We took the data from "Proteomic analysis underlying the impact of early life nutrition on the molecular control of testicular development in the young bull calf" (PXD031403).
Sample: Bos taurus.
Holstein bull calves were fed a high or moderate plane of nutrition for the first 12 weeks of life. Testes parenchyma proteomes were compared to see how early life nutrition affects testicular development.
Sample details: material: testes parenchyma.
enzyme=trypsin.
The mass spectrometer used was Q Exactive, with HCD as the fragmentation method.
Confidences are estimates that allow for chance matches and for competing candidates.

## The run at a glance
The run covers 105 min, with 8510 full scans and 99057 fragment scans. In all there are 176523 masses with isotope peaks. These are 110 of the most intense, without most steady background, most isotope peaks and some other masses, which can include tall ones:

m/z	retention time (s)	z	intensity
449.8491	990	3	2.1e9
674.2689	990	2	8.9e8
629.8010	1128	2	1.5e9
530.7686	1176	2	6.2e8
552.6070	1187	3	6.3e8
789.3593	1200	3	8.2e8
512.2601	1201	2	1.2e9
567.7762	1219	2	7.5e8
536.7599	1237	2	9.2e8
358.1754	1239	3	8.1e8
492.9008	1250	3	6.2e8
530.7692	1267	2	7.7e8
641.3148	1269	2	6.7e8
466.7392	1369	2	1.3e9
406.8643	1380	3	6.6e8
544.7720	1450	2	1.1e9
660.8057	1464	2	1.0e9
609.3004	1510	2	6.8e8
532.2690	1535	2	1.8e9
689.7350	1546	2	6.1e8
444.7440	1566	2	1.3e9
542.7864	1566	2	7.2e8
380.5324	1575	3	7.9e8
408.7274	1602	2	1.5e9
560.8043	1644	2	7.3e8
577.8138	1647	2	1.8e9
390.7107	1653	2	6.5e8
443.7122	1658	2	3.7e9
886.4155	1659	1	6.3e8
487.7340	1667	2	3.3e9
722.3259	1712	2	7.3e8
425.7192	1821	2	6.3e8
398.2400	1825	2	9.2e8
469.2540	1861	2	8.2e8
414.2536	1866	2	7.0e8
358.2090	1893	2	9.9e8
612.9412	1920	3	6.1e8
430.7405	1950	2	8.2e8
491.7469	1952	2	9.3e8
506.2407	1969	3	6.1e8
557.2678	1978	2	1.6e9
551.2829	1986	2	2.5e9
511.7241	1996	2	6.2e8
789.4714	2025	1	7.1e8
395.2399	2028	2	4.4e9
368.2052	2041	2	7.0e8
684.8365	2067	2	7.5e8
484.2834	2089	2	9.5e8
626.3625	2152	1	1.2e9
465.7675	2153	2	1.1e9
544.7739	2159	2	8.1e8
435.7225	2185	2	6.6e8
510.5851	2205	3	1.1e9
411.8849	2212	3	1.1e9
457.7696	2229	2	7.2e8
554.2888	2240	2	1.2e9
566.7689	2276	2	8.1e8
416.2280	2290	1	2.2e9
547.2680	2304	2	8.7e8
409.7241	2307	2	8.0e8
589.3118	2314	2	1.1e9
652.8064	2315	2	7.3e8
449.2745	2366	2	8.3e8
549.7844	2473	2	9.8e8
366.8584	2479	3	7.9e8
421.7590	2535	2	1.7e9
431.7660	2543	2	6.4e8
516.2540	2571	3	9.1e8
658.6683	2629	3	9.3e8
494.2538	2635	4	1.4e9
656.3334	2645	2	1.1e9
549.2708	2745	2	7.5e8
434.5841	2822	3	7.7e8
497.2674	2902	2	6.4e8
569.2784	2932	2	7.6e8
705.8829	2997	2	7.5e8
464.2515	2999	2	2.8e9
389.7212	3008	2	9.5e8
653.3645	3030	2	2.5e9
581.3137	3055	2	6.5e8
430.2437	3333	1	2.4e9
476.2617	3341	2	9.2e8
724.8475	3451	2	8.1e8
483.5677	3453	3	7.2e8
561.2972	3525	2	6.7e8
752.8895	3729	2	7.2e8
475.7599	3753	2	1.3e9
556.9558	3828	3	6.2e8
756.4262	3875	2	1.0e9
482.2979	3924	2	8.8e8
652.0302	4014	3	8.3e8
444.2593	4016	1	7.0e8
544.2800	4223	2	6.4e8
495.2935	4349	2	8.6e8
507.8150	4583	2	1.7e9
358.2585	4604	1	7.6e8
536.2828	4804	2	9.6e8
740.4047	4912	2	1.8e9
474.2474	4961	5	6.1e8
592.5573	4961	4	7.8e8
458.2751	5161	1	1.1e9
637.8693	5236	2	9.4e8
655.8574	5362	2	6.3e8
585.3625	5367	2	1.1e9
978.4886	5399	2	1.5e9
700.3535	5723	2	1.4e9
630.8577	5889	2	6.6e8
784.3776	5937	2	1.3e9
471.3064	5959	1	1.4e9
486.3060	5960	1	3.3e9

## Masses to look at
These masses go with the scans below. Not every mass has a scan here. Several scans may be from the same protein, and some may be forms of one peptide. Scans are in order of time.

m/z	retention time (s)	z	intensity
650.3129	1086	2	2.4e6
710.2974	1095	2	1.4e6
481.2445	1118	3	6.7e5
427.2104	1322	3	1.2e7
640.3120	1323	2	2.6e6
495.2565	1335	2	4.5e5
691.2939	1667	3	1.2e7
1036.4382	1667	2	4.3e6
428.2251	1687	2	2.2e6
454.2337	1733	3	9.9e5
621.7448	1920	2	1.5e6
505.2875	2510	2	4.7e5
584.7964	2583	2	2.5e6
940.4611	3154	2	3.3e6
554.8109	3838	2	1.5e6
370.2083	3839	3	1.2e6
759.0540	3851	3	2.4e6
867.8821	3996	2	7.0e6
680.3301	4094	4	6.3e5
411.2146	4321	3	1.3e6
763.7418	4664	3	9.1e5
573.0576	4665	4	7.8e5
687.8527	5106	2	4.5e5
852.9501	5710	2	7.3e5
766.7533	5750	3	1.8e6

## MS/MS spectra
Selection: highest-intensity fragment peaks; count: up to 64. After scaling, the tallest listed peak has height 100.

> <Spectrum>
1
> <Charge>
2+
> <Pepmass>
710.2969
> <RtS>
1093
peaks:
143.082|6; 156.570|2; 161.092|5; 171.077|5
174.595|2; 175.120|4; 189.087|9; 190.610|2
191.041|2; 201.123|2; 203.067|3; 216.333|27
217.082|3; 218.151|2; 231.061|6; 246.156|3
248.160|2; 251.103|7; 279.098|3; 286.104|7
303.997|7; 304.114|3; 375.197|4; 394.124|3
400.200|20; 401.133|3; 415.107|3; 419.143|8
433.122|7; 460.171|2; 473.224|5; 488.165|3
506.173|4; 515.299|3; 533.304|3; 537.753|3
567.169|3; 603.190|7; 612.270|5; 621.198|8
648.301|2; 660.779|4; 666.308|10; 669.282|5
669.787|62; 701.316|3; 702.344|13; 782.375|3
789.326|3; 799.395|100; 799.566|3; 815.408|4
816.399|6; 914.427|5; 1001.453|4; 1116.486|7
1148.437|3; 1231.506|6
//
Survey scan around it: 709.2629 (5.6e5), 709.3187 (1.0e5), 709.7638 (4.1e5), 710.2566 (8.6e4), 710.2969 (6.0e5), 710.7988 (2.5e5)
Best match: STDDSDPPTEEAR (99%)
Interpreted peaks: [(161.092, "a2"), (171.077, "b2-H2O"), (175.120, "y1"), (189.087, "b2"), (203.067, "int. DS"), (217.082, "int. TD"), (231.061, "int. DD"), (246.156, "y2"), (286.104, "b3-H2O"), (304.114, "b3"), (375.197, "y3"), (400.200, "y7^2"), (401.133, "b4-H2O"), (419.143, "b4"), (433.122, "int. DDSD"), (488.165, "b5-H2O"), (506.173, "b5"), (603.190, "b6-H2O"), (621.198, "b6"), (702.344, "y6"), (782.375, "y7-NH3"), (799.395, "y7"), (914.427, "y8"), (1001.453, "y9"), (1116.486, "y10"), (1231.506, "y11")]

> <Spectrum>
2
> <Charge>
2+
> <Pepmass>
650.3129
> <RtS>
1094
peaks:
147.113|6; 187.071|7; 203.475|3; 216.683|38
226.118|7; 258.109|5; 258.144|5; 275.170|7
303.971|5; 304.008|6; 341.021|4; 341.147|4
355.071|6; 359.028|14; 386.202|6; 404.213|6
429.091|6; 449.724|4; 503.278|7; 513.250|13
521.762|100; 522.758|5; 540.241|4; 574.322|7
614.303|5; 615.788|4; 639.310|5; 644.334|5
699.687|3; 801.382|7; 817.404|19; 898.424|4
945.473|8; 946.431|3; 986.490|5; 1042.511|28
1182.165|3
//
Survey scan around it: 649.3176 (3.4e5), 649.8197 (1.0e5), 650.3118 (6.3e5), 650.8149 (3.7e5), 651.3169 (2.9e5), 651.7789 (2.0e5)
Best match: AGEPQDQAVEQK (99%)
Interpreted peaks: [(147.113, "y1"), (187.071, "int. GE"), (226.118, "int. PQ"), (258.109, "b3"), (258.144, "y2-NH3"), (275.170, "y2"), (341.147, "int. PQD"), (386.202, "y3-H2O"), (404.213, "y3"), (503.278, "y4"), (513.250, "y9-NH3^2"), (521.762, "y9^2"), (540.241, "int. PQDQA"), (574.322, "y5"), (639.310, "int. PQDQAV"), (817.404, "y7"), (945.473, "y8"), (1042.511, "y9")]

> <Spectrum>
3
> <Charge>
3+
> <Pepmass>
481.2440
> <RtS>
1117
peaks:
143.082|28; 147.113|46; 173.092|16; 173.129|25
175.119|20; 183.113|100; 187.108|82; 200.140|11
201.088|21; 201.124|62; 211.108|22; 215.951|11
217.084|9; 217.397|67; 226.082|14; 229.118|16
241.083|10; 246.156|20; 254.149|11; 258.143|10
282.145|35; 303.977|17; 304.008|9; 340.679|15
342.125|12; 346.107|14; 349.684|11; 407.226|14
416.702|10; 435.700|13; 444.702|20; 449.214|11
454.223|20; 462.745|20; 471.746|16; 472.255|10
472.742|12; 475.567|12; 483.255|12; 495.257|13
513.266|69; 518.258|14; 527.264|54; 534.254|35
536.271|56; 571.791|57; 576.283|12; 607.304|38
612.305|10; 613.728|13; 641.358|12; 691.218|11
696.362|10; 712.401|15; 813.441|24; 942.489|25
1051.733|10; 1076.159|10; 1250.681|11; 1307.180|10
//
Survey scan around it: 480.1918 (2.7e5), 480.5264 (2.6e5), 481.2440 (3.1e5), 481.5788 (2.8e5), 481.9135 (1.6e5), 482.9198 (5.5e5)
Best match: EVAAEETAKPGPDK (99%)
Interpreted peaks: [(143.082, "int. AA"), (147.113, "y1"), (173.092, "int. TA"), (200.140, "int. AK"), (201.088, "int. AE"), (201.124, "a2"), (211.108, "b2-H2O"), (229.118, "b2"), (282.145, "b3-H2O"), (407.226, "y8^2"), (462.745, "y9-H2O^2"), (471.746, "y9^2"), (475.567, "precursor-NH3^3"), (495.257, "y5-H2O"), (513.266, "y5"), (527.264, "y10-H2O^2"), (536.271, "y10^2"), (571.791, "y11^2"), (607.304, "y12^2"), (641.358, "y6"), (712.401, "y7"), (813.441, "y8"), (942.489, "y9")]

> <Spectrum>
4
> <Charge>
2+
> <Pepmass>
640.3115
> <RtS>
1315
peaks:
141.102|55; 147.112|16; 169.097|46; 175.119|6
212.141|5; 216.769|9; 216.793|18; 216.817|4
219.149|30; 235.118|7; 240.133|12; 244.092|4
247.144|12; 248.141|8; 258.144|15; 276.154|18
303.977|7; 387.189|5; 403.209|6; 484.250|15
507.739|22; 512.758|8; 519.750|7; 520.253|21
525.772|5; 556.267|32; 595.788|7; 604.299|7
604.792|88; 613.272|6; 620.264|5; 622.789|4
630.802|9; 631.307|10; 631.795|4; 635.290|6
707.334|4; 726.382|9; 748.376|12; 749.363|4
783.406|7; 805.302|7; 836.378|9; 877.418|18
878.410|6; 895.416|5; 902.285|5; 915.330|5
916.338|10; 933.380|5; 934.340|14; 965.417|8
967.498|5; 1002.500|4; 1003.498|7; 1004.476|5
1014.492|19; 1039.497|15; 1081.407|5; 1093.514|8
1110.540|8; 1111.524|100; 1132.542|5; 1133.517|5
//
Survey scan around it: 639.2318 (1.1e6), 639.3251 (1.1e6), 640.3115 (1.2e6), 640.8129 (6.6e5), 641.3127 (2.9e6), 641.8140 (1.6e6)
Best match: APPHELTEEEK (99%)
Interpreted peaks: [(141.102, "a2"), (147.112, "y1"), (169.097, "b2"), (235.118, "int. PH"), (248.141, "b3-H2O"), (258.144, "y2-H2O"), (276.154, "y2"), (387.189, "y3-H2O"), (403.209, "b4"), (507.739, "y8^2"), (556.267, "y9^2"), (595.788, "y10-H2O^2"), (604.792, "y10^2"), (631.307, "precursor-H2O^2"), (631.795, "precursor-NH3^2"), (635.290, "y5"), (707.334, "int. PHELTE"), (748.376, "y6"), (877.418, "y7"), (1004.476, "b9"), (1014.492, "y8"), (1093.514, "y9-H2O"), (1111.524, "y9"), (1133.517, "b10")]

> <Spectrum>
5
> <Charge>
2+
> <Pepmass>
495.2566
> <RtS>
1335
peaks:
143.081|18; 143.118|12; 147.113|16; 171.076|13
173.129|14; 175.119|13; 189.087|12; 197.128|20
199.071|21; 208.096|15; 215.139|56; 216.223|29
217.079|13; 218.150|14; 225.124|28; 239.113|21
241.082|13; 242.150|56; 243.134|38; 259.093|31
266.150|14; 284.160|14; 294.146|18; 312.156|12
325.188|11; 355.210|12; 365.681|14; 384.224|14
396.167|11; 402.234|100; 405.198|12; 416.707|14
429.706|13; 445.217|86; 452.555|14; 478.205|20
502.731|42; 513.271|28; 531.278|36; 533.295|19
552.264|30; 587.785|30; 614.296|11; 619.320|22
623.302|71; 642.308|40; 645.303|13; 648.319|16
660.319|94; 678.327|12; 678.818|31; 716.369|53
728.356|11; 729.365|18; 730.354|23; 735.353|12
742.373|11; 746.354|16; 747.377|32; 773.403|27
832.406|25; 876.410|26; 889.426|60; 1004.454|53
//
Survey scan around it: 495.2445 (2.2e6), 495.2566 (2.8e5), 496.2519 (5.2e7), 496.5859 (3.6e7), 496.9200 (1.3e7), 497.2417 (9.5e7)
Best match: LEQTYHAK (99%)
Interpreted peaks: [(147.113, "y1"), (215.139, "a2"), (218.150, "y2"), (225.124, "b2-H2O"), (243.134, "b2"), (355.210, "y3"), (365.681, "y6-NH3^2"), (429.706, "y7-H2O^2"), (619.320, "y5"), (729.365, "y6-H2O"), (730.354, "y6-NH3"), (747.377, "y6")]

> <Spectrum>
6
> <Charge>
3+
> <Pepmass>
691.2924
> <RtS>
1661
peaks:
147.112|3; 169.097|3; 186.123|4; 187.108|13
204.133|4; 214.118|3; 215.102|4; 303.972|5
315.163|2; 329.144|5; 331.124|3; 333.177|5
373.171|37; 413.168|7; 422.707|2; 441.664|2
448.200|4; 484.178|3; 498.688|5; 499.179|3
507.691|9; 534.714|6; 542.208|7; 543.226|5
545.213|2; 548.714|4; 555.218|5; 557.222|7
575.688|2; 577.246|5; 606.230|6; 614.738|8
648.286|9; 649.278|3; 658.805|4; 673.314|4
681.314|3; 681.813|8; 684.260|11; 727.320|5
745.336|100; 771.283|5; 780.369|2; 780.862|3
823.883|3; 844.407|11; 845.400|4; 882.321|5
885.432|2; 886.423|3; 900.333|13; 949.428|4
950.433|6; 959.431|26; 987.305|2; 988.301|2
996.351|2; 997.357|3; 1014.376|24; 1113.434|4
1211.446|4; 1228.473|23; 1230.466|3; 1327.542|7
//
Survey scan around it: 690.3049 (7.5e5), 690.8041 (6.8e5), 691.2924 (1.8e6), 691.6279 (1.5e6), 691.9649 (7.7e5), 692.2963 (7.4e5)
Best match: GSSDHAESENVDVPAEDEGK (99%)
Interpreted peaks: [(147.112, "y1"), (169.097, "int. PA"), (186.123, "y2-H2O"), (187.108, "y2-NH3"), (204.133, "y2"), (214.118, "int. NV"), (215.102, "int. VD"), (315.163, "y3-H2O"), (329.144, "int. NVD"), (331.124, "int. SEN"), (333.177, "y3"), (373.171, "y7^2"), (413.168, "int. PAED"), (422.707, "y8^2"), (441.664, "b9-H2O^2"), (448.200, "y4"), (484.178, "b5"), (498.688, "b10-H2O^2"), (499.179, "b10-NH3^2"), (507.691, "b10^2"), (542.208, "int. PAEDE"), (548.714, "b11-NH3^2"), (555.218, "b6"), (557.222, "b11^2"), (577.246, "y5"), (606.230, "b12-NH3^2"), (614.738, "b12^2"), (648.286, "y6"), (684.260, "b7"), (727.320, "y7-H2O"), (745.336, "y7"), (771.283, "b8"), (844.407, "y8"), (882.321, "b9-H2O"), (900.333, "b9"), (959.431, "y9"), (996.351, "b10-H2O"), (997.357, "b10-NH3"), (1014.376, "b10"), (1113.434, "b11"), (1211.446, "b12-NH3"), (1228.473, "b12"), (1327.542, "b13")]

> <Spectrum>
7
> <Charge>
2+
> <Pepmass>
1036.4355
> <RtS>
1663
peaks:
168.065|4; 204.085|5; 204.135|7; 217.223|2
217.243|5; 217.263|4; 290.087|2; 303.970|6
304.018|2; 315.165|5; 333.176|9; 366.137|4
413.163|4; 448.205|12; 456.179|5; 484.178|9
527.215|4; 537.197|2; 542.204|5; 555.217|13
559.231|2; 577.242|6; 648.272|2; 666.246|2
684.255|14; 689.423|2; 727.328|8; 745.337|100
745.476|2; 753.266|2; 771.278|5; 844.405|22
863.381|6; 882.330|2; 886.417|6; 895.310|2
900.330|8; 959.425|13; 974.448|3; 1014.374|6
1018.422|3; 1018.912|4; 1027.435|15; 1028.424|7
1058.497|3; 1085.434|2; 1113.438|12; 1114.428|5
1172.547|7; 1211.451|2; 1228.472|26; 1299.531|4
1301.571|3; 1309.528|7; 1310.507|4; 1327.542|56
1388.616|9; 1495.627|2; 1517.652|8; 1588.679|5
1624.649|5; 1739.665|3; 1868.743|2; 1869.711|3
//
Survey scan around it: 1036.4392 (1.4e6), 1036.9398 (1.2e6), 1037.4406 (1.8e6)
Same neutral mass as scan 6, in a different charge state and at about the same time. Shared peaks include scan 6's y2, y3, y4, y5, y6, y7, y8 and y9.
Best match: GSSDHAESENVDVPAEDEGK (99%)
Interpreted peaks: [(204.135, "y2"), (315.165, "y3-H2O"), (333.176, "y3"), (413.163, "int. PAED"), (448.205, "y4"), (484.178, "b5"), (537.197, "b6-H2O"), (542.204, "int. PAEDE"), (555.217, "b6"), (559.231, "y5-H2O"), (577.242, "y5"), (648.272, "y6"), (666.246, "b7-H2O"), (684.255, "b7"), (727.328, "y7-H2O"), (745.337, "y7"), (753.266, "b8-H2O"), (771.278, "b8"), (844.405, "y8"), (863.381, "y16^2"), (882.330, "b9-H2O"), (900.330, "b9"), (959.425, "y9"), (1014.374, "b10"), (1027.435, "precursor-H2O^2"), (1058.497, "y10"), (1113.438, "b11"), (1172.547, "y11"), (1211.451, "b12-NH3"), (1228.472, "b12"), (1301.571, "y12"), (1309.528, "b13-H2O"), (1310.507, "b13-NH3"), (1327.542, "b13"), (1388.616, "y13"), (1495.627, "b15"), (1517.652, "y14"), (1588.679, "y15"), (1624.649, "b16"), (1739.665, "b17"), (1868.743, "b18")]

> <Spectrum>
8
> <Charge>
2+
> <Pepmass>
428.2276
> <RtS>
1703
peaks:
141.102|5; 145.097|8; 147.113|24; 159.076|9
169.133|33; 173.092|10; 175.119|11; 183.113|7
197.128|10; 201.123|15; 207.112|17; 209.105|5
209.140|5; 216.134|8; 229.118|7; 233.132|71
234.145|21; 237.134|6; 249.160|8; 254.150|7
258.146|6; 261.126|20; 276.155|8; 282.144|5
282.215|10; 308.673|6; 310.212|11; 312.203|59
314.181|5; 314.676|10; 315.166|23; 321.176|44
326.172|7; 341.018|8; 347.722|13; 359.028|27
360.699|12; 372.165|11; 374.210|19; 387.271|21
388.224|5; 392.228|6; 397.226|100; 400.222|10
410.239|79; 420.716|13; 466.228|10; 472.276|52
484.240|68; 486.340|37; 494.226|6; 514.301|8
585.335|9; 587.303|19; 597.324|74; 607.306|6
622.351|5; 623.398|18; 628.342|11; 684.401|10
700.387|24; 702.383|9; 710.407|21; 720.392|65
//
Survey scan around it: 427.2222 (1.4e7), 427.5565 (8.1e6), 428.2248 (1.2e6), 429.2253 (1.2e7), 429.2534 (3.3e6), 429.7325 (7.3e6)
Best match: unidentified
A peptide near this m/z would explain some peaks: M(ox)LIYSSK/2 at m/z 429.23, with y1 147.113, y2 234.145, b2 261.126, y3 321.176, b3 374.210, y4 484.240, y5 597.324, y6 710.407

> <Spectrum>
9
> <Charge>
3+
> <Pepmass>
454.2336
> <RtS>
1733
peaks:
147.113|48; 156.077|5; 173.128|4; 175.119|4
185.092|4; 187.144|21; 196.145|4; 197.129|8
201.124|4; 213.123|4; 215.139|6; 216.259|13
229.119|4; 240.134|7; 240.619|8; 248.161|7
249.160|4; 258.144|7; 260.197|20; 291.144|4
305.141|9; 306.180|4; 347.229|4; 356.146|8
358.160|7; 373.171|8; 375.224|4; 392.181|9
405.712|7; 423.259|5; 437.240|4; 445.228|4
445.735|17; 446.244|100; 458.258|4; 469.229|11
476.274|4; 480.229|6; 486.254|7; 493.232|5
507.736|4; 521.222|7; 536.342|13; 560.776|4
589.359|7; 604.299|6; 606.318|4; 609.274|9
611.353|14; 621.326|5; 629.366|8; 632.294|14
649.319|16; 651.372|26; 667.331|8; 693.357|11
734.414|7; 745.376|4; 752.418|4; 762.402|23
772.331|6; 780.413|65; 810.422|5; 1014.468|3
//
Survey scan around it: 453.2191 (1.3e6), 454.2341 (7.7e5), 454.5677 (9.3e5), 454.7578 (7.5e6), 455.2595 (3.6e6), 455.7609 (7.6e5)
Best match: ARHDEYLEVTK (99%)
Interpreted peaks: [(147.113, "y1"), (240.619, "b4^2"), (248.161, "y2"), (305.141, "b5^2"), (347.229, "y3"), (458.258, "y4-H2O"), (476.274, "y4"), (480.229, "b4"), (507.736, "b8^2"), (589.359, "y5"), (609.274, "b5"), (734.414, "y6-H2O"), (752.418, "y6"), (772.331, "b6"), (1014.468, "b8")]

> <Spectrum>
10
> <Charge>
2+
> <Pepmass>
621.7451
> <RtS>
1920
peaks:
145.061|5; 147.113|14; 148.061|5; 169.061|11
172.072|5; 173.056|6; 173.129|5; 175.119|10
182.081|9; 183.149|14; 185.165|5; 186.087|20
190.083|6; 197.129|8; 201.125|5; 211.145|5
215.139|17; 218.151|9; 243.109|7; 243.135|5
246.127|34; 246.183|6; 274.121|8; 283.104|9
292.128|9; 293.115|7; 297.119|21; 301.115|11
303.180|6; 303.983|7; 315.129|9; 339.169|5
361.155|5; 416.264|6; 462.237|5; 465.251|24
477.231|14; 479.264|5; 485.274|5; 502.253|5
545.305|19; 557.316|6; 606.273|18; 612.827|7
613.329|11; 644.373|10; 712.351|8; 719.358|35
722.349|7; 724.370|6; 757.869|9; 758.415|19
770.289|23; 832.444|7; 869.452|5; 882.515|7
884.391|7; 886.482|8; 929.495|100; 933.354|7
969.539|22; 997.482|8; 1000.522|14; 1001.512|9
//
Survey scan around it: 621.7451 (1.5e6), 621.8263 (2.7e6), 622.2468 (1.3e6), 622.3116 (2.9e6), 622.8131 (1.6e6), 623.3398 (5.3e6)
Best match: NADHSMNYQY (75%); something unlisted (25%)
Interpreted peaks: [(169.061, "b2-NH3"), (182.081, "y1"), (186.087, "b2"), (283.104, "b3-H2O"), (292.128, "y2-H2O"), (293.115, "y2-NH3"), (301.115, "b3"), (770.289, "b7"), (933.354, "b8")]

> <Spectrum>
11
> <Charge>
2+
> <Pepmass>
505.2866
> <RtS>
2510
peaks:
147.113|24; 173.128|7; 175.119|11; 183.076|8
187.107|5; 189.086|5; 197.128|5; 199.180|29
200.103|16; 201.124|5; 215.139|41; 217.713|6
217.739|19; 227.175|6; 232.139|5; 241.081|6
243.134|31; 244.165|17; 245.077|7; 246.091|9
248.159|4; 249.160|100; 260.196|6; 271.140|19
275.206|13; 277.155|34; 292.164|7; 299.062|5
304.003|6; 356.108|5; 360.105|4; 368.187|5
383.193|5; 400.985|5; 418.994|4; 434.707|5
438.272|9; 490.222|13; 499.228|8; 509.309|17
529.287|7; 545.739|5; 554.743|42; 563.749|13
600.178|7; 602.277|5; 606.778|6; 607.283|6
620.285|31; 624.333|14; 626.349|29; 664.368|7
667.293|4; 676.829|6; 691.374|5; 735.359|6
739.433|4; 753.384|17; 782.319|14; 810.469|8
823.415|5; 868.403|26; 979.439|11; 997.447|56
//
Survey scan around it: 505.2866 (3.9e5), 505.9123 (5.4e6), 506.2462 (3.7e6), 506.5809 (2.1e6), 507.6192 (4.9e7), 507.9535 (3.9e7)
Best match: AQALPN(deam)GLPK (65%); something unlisted (35%)
Interpreted peaks: [(147.113, "y1"), (183.076, "b2-NH3"), (200.103, "b2"), (244.165, "y2"), (271.140, "b3"), (626.349, "y6"), (739.433, "y7"), (810.469, "y8")]

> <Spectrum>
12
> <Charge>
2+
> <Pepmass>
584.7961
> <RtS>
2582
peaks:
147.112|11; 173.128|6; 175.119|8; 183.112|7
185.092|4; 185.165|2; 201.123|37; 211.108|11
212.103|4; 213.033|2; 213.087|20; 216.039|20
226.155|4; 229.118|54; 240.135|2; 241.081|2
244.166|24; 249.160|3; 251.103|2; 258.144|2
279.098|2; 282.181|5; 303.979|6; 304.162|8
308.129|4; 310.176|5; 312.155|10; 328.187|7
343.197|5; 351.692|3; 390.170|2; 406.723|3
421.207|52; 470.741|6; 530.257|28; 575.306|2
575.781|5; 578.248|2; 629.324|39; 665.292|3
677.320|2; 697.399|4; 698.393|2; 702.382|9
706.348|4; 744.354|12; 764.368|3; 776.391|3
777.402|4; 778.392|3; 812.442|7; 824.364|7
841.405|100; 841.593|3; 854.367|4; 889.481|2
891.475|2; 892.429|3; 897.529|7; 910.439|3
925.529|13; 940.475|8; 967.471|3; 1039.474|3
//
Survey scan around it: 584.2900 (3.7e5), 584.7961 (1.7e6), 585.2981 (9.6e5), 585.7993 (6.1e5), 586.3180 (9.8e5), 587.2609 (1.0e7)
Best match: EVVPDVPEER (99%)
Interpreted peaks: [(175.119, "y1"), (185.092, "int. PD-CO"), (201.123, "a2"), (211.108, "b2-H2O"), (213.087, "int. PD"), (229.118, "b2"), (304.162, "y2"), (310.176, "b3-H2O"), (312.155, "int. VPD"), (328.187, "b3"), (421.207, "y7^2"), (470.741, "y8^2"), (530.257, "y4"), (629.324, "y5"), (744.354, "y6"), (841.405, "y7"), (940.475, "y8")]

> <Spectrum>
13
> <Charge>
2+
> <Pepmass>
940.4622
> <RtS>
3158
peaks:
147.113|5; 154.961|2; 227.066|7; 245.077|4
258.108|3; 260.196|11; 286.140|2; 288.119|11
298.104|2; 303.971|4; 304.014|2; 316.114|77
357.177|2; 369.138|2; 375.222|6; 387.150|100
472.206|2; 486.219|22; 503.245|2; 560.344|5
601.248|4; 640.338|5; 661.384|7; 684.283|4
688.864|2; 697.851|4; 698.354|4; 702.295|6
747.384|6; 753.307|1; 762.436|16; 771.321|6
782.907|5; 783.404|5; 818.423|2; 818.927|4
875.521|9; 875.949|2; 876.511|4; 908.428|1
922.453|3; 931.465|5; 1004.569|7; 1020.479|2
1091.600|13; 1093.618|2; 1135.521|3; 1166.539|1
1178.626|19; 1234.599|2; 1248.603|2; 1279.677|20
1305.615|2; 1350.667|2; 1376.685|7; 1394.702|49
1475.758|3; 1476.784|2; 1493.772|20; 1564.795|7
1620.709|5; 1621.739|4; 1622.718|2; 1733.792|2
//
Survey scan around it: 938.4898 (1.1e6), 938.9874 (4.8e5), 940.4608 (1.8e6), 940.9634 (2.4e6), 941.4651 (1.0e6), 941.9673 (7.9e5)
Best match: EGEAVEAIVEESETFIK (90%)
Interpreted peaks: [(147.113, "y1"), (258.108, "int. GEA"), (260.196, "y2"), (288.119, "a3"), (298.104, "b3-H2O"), (316.114, "b3"), (357.177, "int. GEAV"), (369.138, "b4-H2O"), (387.150, "b4"), (486.219, "b5"), (697.851, "y12^2"), (698.354, "y12^2 13C"), (747.384, "y13^2"), (782.907, "y14^2"), (783.404, "y14^2 13C"), (875.949, "y16^2"), (931.465, "precursor-H2O^2"), (1376.685, "y12-H2O"), (1394.702, "y12"), (1475.758, "y13-H2O"), (1493.772, "y13"), (1564.795, "y14"), (1620.709, "b15"), (1733.792, "b16")]

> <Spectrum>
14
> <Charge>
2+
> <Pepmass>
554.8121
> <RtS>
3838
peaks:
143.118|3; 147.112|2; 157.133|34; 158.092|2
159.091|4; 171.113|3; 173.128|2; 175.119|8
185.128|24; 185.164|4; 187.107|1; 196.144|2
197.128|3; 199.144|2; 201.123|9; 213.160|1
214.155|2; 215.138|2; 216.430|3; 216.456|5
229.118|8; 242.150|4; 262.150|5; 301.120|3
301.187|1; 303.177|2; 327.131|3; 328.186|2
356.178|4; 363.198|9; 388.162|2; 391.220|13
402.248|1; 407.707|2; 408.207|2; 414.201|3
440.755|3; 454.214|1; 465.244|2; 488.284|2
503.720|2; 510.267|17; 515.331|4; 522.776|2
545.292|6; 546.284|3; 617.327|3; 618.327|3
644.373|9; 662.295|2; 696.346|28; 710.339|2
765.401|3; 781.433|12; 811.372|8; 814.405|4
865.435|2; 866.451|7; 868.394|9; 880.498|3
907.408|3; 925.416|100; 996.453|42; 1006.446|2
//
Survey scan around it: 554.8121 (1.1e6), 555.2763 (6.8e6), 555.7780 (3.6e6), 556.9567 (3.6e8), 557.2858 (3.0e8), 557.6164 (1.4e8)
Best match: DLVHELVQR (99%)
Interpreted peaks: [(158.092, "y1-NH3"), (175.119, "y1"), (201.123, "a2"), (229.118, "b2"), (303.177, "y2"), (328.186, "b3"), (391.220, "y6^2"), (402.248, "y3"), (440.755, "y7^2"), (465.244, "b4"), (515.331, "y4"), (644.373, "y5"), (781.433, "y6"), (880.498, "y7")]
Probably co-isolated: LAGGDWFTSR/2 at m/z 555.28, with b2 185.128, b3 242.150, y2 262.150, y3 363.198, b5 414.201, y4 510.267, y5 696.346, y6 811.372, y7 868.394, y8 925.416, y9 996.453

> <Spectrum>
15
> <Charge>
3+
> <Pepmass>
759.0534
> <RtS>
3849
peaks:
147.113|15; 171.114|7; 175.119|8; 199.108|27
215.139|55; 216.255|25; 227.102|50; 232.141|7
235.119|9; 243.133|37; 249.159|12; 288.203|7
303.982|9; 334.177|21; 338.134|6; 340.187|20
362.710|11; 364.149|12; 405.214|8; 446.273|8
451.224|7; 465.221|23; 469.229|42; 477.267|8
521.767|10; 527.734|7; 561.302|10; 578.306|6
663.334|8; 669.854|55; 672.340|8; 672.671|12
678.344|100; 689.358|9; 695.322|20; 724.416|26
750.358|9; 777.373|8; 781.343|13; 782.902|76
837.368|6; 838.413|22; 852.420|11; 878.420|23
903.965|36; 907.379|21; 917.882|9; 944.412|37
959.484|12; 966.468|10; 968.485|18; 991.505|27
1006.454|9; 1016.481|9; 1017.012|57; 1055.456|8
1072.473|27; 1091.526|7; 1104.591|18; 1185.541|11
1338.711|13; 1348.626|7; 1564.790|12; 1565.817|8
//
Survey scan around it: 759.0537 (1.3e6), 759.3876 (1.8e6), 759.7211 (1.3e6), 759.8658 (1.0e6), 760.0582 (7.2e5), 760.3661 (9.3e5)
Best match: LEPELEPEPHLLTNGETTQK (99%)
Interpreted peaks: [(147.113, "y1"), (199.108, "int. EP-CO"), (215.139, "a2"), (227.102, "int. EP"), (235.119, "int. PH"), (243.133, "b2"), (340.187, "b3"), (469.229, "b4"), (477.267, "y4"), (663.334, "y6"), (669.854, "y12^2"), (678.344, "y18^3"), (695.322, "int. PELEPE"), (777.373, "y7"), (782.902, "y14^2"), (838.413, "y15-H2O^2"), (878.420, "y8"), (903.965, "y16^2"), (959.484, "y17-H2O^2"), (968.485, "y17^2"), (991.505, "y9"), (1017.012, "y18^2"), (1104.591, "y10"), (1338.711, "y12"), (1564.790, "y14")]

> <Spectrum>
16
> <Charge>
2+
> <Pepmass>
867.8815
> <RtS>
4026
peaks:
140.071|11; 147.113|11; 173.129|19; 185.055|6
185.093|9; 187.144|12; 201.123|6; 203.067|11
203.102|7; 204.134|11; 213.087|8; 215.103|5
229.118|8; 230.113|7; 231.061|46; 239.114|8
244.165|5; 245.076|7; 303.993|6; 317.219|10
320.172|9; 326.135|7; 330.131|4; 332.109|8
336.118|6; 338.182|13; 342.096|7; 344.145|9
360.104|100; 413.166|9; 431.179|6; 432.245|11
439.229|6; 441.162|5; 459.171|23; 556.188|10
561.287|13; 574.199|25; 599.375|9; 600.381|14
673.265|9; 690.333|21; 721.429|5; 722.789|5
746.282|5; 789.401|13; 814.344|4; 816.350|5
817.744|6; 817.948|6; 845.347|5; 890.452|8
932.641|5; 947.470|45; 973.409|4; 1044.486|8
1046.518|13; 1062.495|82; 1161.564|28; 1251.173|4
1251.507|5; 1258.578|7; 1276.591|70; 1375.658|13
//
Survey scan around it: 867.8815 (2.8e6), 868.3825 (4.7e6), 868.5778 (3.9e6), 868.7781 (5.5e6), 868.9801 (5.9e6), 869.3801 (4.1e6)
Best match: unidentified

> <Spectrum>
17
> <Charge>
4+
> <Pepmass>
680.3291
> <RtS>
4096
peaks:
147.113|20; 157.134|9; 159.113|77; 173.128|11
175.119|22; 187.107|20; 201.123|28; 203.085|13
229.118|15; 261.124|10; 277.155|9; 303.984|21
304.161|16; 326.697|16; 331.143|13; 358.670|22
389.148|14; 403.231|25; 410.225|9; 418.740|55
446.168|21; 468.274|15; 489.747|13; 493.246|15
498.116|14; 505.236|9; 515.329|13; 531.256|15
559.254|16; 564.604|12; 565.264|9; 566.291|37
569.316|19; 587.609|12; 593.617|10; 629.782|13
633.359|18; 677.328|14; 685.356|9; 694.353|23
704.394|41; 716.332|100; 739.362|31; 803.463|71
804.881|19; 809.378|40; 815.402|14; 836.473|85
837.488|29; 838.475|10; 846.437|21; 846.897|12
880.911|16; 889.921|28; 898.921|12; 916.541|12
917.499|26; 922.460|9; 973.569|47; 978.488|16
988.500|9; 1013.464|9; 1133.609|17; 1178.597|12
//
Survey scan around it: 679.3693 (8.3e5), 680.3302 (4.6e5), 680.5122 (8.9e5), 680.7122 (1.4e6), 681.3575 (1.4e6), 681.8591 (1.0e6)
Best match: not identified

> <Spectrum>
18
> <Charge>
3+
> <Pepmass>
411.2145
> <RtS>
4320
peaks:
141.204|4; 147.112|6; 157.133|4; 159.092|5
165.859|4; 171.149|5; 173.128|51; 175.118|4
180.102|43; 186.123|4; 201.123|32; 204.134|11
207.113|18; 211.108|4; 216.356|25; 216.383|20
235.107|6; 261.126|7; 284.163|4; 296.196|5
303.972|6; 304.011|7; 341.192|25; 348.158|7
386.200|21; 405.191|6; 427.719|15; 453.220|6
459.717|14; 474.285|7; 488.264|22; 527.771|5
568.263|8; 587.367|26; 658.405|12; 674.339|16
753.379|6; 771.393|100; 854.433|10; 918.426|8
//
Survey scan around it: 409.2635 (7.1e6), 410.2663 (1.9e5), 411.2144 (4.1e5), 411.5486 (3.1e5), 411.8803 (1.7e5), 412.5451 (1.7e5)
Best match: LSLM(ox)PWFHGK (99%)
Interpreted peaks: [(147.112, "y1"), (159.092, "imm. W"), (173.128, "a2"), (186.123, "y2-H2O"), (201.123, "b2"), (204.134, "y2"), (261.126, "int. LM(ox)"), (296.196, "b3-H2O"), (341.192, "y3"), (348.158, "int. SLM(ox)"), (386.200, "y6^2"), (427.719, "y7-CH4SO^2"), (459.717, "y7^2"), (488.264, "y4"), (568.263, "int. PWFH"), (674.339, "y5"), (771.393, "y6"), (854.433, "y7-CH4SO"), (918.426, "y7")]

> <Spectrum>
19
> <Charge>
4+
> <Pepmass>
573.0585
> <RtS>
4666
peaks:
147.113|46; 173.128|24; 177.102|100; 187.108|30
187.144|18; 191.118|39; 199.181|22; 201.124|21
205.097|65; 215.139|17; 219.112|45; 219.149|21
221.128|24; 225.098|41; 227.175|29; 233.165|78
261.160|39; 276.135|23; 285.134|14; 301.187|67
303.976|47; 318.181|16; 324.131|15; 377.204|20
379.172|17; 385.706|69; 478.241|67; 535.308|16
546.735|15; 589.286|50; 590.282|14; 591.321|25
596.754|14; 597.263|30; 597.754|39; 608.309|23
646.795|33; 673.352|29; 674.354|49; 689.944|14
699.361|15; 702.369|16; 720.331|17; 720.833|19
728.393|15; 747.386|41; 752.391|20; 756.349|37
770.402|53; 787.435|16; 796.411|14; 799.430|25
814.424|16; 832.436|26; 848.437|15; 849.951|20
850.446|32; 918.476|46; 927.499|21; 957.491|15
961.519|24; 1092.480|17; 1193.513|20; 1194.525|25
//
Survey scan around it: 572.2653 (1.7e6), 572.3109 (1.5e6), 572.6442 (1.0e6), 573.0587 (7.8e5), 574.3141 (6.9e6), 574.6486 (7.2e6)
Best match: HSPGVITSLGEHILTPDSSLTK (99%)
Interpreted peaks: [(147.113, "y1"), (225.098, "b2"), (324.131, "int. GEH"), (379.172, "b4"), (478.241, "b5"), (535.308, "y5"), (591.321, "b6"), (608.309, "b12^2"), (699.361, "y13^2"), (747.386, "y7"), (799.430, "y15^2"), (848.437, "y8"), (849.951, "y16^2"), (850.446, "y16^2 13C"), (961.519, "y9")]
Probably co-isolated: LFIFHSSLPTAEAPGK/3 at m/z 572.31, with b2 261.160, y3 301.187, y7 673.352, y8 770.402, b7 832.436

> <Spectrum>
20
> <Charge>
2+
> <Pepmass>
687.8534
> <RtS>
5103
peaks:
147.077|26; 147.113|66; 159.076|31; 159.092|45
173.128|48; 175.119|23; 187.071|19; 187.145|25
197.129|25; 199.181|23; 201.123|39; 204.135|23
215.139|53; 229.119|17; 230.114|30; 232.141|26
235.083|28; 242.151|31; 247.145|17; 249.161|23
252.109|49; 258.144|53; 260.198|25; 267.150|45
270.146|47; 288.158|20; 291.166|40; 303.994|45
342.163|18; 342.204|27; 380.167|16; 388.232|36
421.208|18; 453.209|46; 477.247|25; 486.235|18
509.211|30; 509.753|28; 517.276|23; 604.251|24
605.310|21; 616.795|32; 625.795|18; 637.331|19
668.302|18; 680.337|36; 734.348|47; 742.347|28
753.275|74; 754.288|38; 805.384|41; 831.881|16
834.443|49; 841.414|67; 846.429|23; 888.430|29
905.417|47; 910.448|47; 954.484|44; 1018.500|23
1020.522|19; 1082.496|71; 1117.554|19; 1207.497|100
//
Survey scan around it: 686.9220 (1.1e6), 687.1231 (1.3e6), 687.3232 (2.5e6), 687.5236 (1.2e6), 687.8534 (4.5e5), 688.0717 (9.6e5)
Best match: SGLYIVTEYMAK (90%)
Interpreted peaks: [(147.113, "y1"), (201.123, "y2-NH3"), (258.144, "b3"), (421.208, "b4"), (742.347, "y6"), (841.414, "y7"), (954.484, "y8"), (1117.554, "y9")]

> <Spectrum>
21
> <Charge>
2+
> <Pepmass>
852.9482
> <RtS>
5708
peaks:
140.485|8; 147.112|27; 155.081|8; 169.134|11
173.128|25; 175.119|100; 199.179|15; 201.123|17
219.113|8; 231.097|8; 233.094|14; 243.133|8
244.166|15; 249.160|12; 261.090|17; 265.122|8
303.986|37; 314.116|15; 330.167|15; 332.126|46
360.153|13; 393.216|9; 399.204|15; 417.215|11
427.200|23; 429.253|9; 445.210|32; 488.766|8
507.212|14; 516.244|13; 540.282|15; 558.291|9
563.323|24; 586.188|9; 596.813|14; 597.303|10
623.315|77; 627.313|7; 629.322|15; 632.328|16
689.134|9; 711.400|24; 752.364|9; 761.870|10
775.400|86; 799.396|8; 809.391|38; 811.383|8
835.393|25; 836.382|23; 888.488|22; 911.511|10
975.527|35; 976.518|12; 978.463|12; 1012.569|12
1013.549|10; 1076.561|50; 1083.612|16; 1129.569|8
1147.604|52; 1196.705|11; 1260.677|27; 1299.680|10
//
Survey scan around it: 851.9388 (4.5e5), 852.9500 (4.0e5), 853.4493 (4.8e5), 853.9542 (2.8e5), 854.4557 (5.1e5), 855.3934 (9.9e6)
Best match: EMALLATSLPDGIM(ox)VK (99%)
Interpreted peaks: [(147.112, "y1"), (173.128, "int. SL-CO"), (201.123, "int. SL"), (233.094, "a2"), (261.090, "b2"), (314.116, "b3-H2O"), (332.126, "b3"), (393.216, "y3"), (417.215, "a4"), (427.200, "b4-H2O"), (429.253, "int. MALL"), (445.210, "b4"), (540.282, "b5-H2O"), (558.291, "b5"), (563.323, "y5"), (629.322, "b6"), (711.400, "y7-CH4SO"), (775.400, "y7"), (799.396, "b8-H2O"), (888.488, "y8"), (911.511, "y9-CH4SO"), (975.527, "y9"), (1012.569, "y10-CH4SO"), (1076.561, "y10"), (1147.604, "y11"), (1260.677, "y12")]

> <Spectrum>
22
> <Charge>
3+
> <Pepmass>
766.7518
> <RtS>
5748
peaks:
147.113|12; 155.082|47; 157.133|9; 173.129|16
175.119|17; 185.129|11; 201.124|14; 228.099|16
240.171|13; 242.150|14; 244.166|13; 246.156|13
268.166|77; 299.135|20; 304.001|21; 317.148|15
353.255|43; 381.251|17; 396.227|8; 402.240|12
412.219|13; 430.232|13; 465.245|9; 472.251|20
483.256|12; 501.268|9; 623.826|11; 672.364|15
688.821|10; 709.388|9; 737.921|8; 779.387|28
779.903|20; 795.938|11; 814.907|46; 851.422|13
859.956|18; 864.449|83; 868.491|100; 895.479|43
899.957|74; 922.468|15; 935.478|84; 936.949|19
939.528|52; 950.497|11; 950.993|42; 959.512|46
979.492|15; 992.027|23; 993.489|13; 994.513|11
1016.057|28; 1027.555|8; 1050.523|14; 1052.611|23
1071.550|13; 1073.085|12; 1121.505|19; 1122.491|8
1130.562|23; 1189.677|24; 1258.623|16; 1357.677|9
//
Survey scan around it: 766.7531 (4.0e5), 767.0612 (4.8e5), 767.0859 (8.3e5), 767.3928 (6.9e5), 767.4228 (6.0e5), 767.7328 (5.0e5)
Best match: GPLIQAEDTALHLAPVSIPEAR (99%)
Interpreted peaks: [(155.082, "b2"), (157.133, "int. AL-CO"), (173.129, "int. SI-CO"), (175.119, "y1"), (185.129, "int. AL"), (201.124, "int. SI"), (240.171, "a3"), (242.150, "int. IQ"), (246.156, "y2"), (268.166, "b3"), (353.255, "a4"), (381.251, "b4"), (472.251, "y4"), (623.826, "b12^2"), (672.364, "y6"), (709.388, "b7"), (737.921, "y14^2"), (859.956, "y16^2"), (868.491, "y8"), (895.479, "y17^2"), (939.528, "y9"), (950.497, "y18-H2O^2"), (950.993, "y18-NH3^2"), (959.512, "y18^2"), (1016.057, "y19^2"), (1052.611, "y10"), (1189.677, "y11")]

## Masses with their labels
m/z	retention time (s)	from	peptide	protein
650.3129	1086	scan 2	AGEPQDQAVEQK	MAP1A
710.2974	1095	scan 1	STDDSDPPTEEAR	MAP1A
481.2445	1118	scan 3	EVAAEETAKPGPDK	MAP1A
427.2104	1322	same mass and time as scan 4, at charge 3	APPHELTEEEK	DYNC1I2
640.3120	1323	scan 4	APPHELTEEEK	DYNC1I2
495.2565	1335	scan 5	LEQTYHAK	LMNB1
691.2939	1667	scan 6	GSSDHAESENVDVPAEDEGK	ILF3
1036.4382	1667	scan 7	GSSDHAESENVDVPAEDEGK	ILF3
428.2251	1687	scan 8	unlabelled	-
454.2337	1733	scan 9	ARHDEYLEVTK	MAP1A
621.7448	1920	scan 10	NADHSMNYQY (uncertain)	ILF3, if the peptide is right
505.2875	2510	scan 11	AQALPN(deam)GLPK (uncertain)	UBE2O, if the peptide is right
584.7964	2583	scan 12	EVVPDVPEER	MAP1A
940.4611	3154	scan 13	EGEAVEAIVEESETFIK	CTCF
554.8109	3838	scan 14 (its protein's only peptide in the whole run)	DLVHELVQR	TNF alpha induced protein 8 like 3 (A0AAA9RZ66) (rests on one peptide)
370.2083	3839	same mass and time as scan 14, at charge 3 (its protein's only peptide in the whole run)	DLVHELVQR	TNF alpha induced protein 8 like 3 (A0AAA9RZ66) (rests on one peptide)
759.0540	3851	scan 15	LEPELEPEPHLLTNGETTQK	DBN1
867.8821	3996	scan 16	unlabelled	-
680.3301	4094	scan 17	unlabelled	-
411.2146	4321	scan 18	LSLM(ox)PWFHGK	CSK
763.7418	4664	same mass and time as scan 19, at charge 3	HSPGVITSLGEHILTPDSSLTK	MAP1A
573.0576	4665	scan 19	HSPGVITSLGEHILTPDSSLTK	MAP1A
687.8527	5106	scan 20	SGLYIVTEYMAK	CSK
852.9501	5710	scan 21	EMALLATSLPDGIM(ox)VK	UBE2O
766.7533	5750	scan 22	GPLIQAEDTALHLAPVSIPEAR	MAP1A

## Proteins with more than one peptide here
- Scans 1, 2, 3, 9, 12, 19 and 22: 7 peptides of Microtubule associated protein 1A (MAP1A, A0A3Q1M9Z4). These scans cover residues 824-833, 1273-1286, 1470-1491, 1536-1557, 1634-1645, 2536-2546 and 2779-2791 of its 3122 residues.
- Scans 18 and 20: 2 peptides of Tyrosine-protein kinase CSK (CSK, Q0VBZ0). These scans cover residues 77-86 and 260-271 of its 450 residues.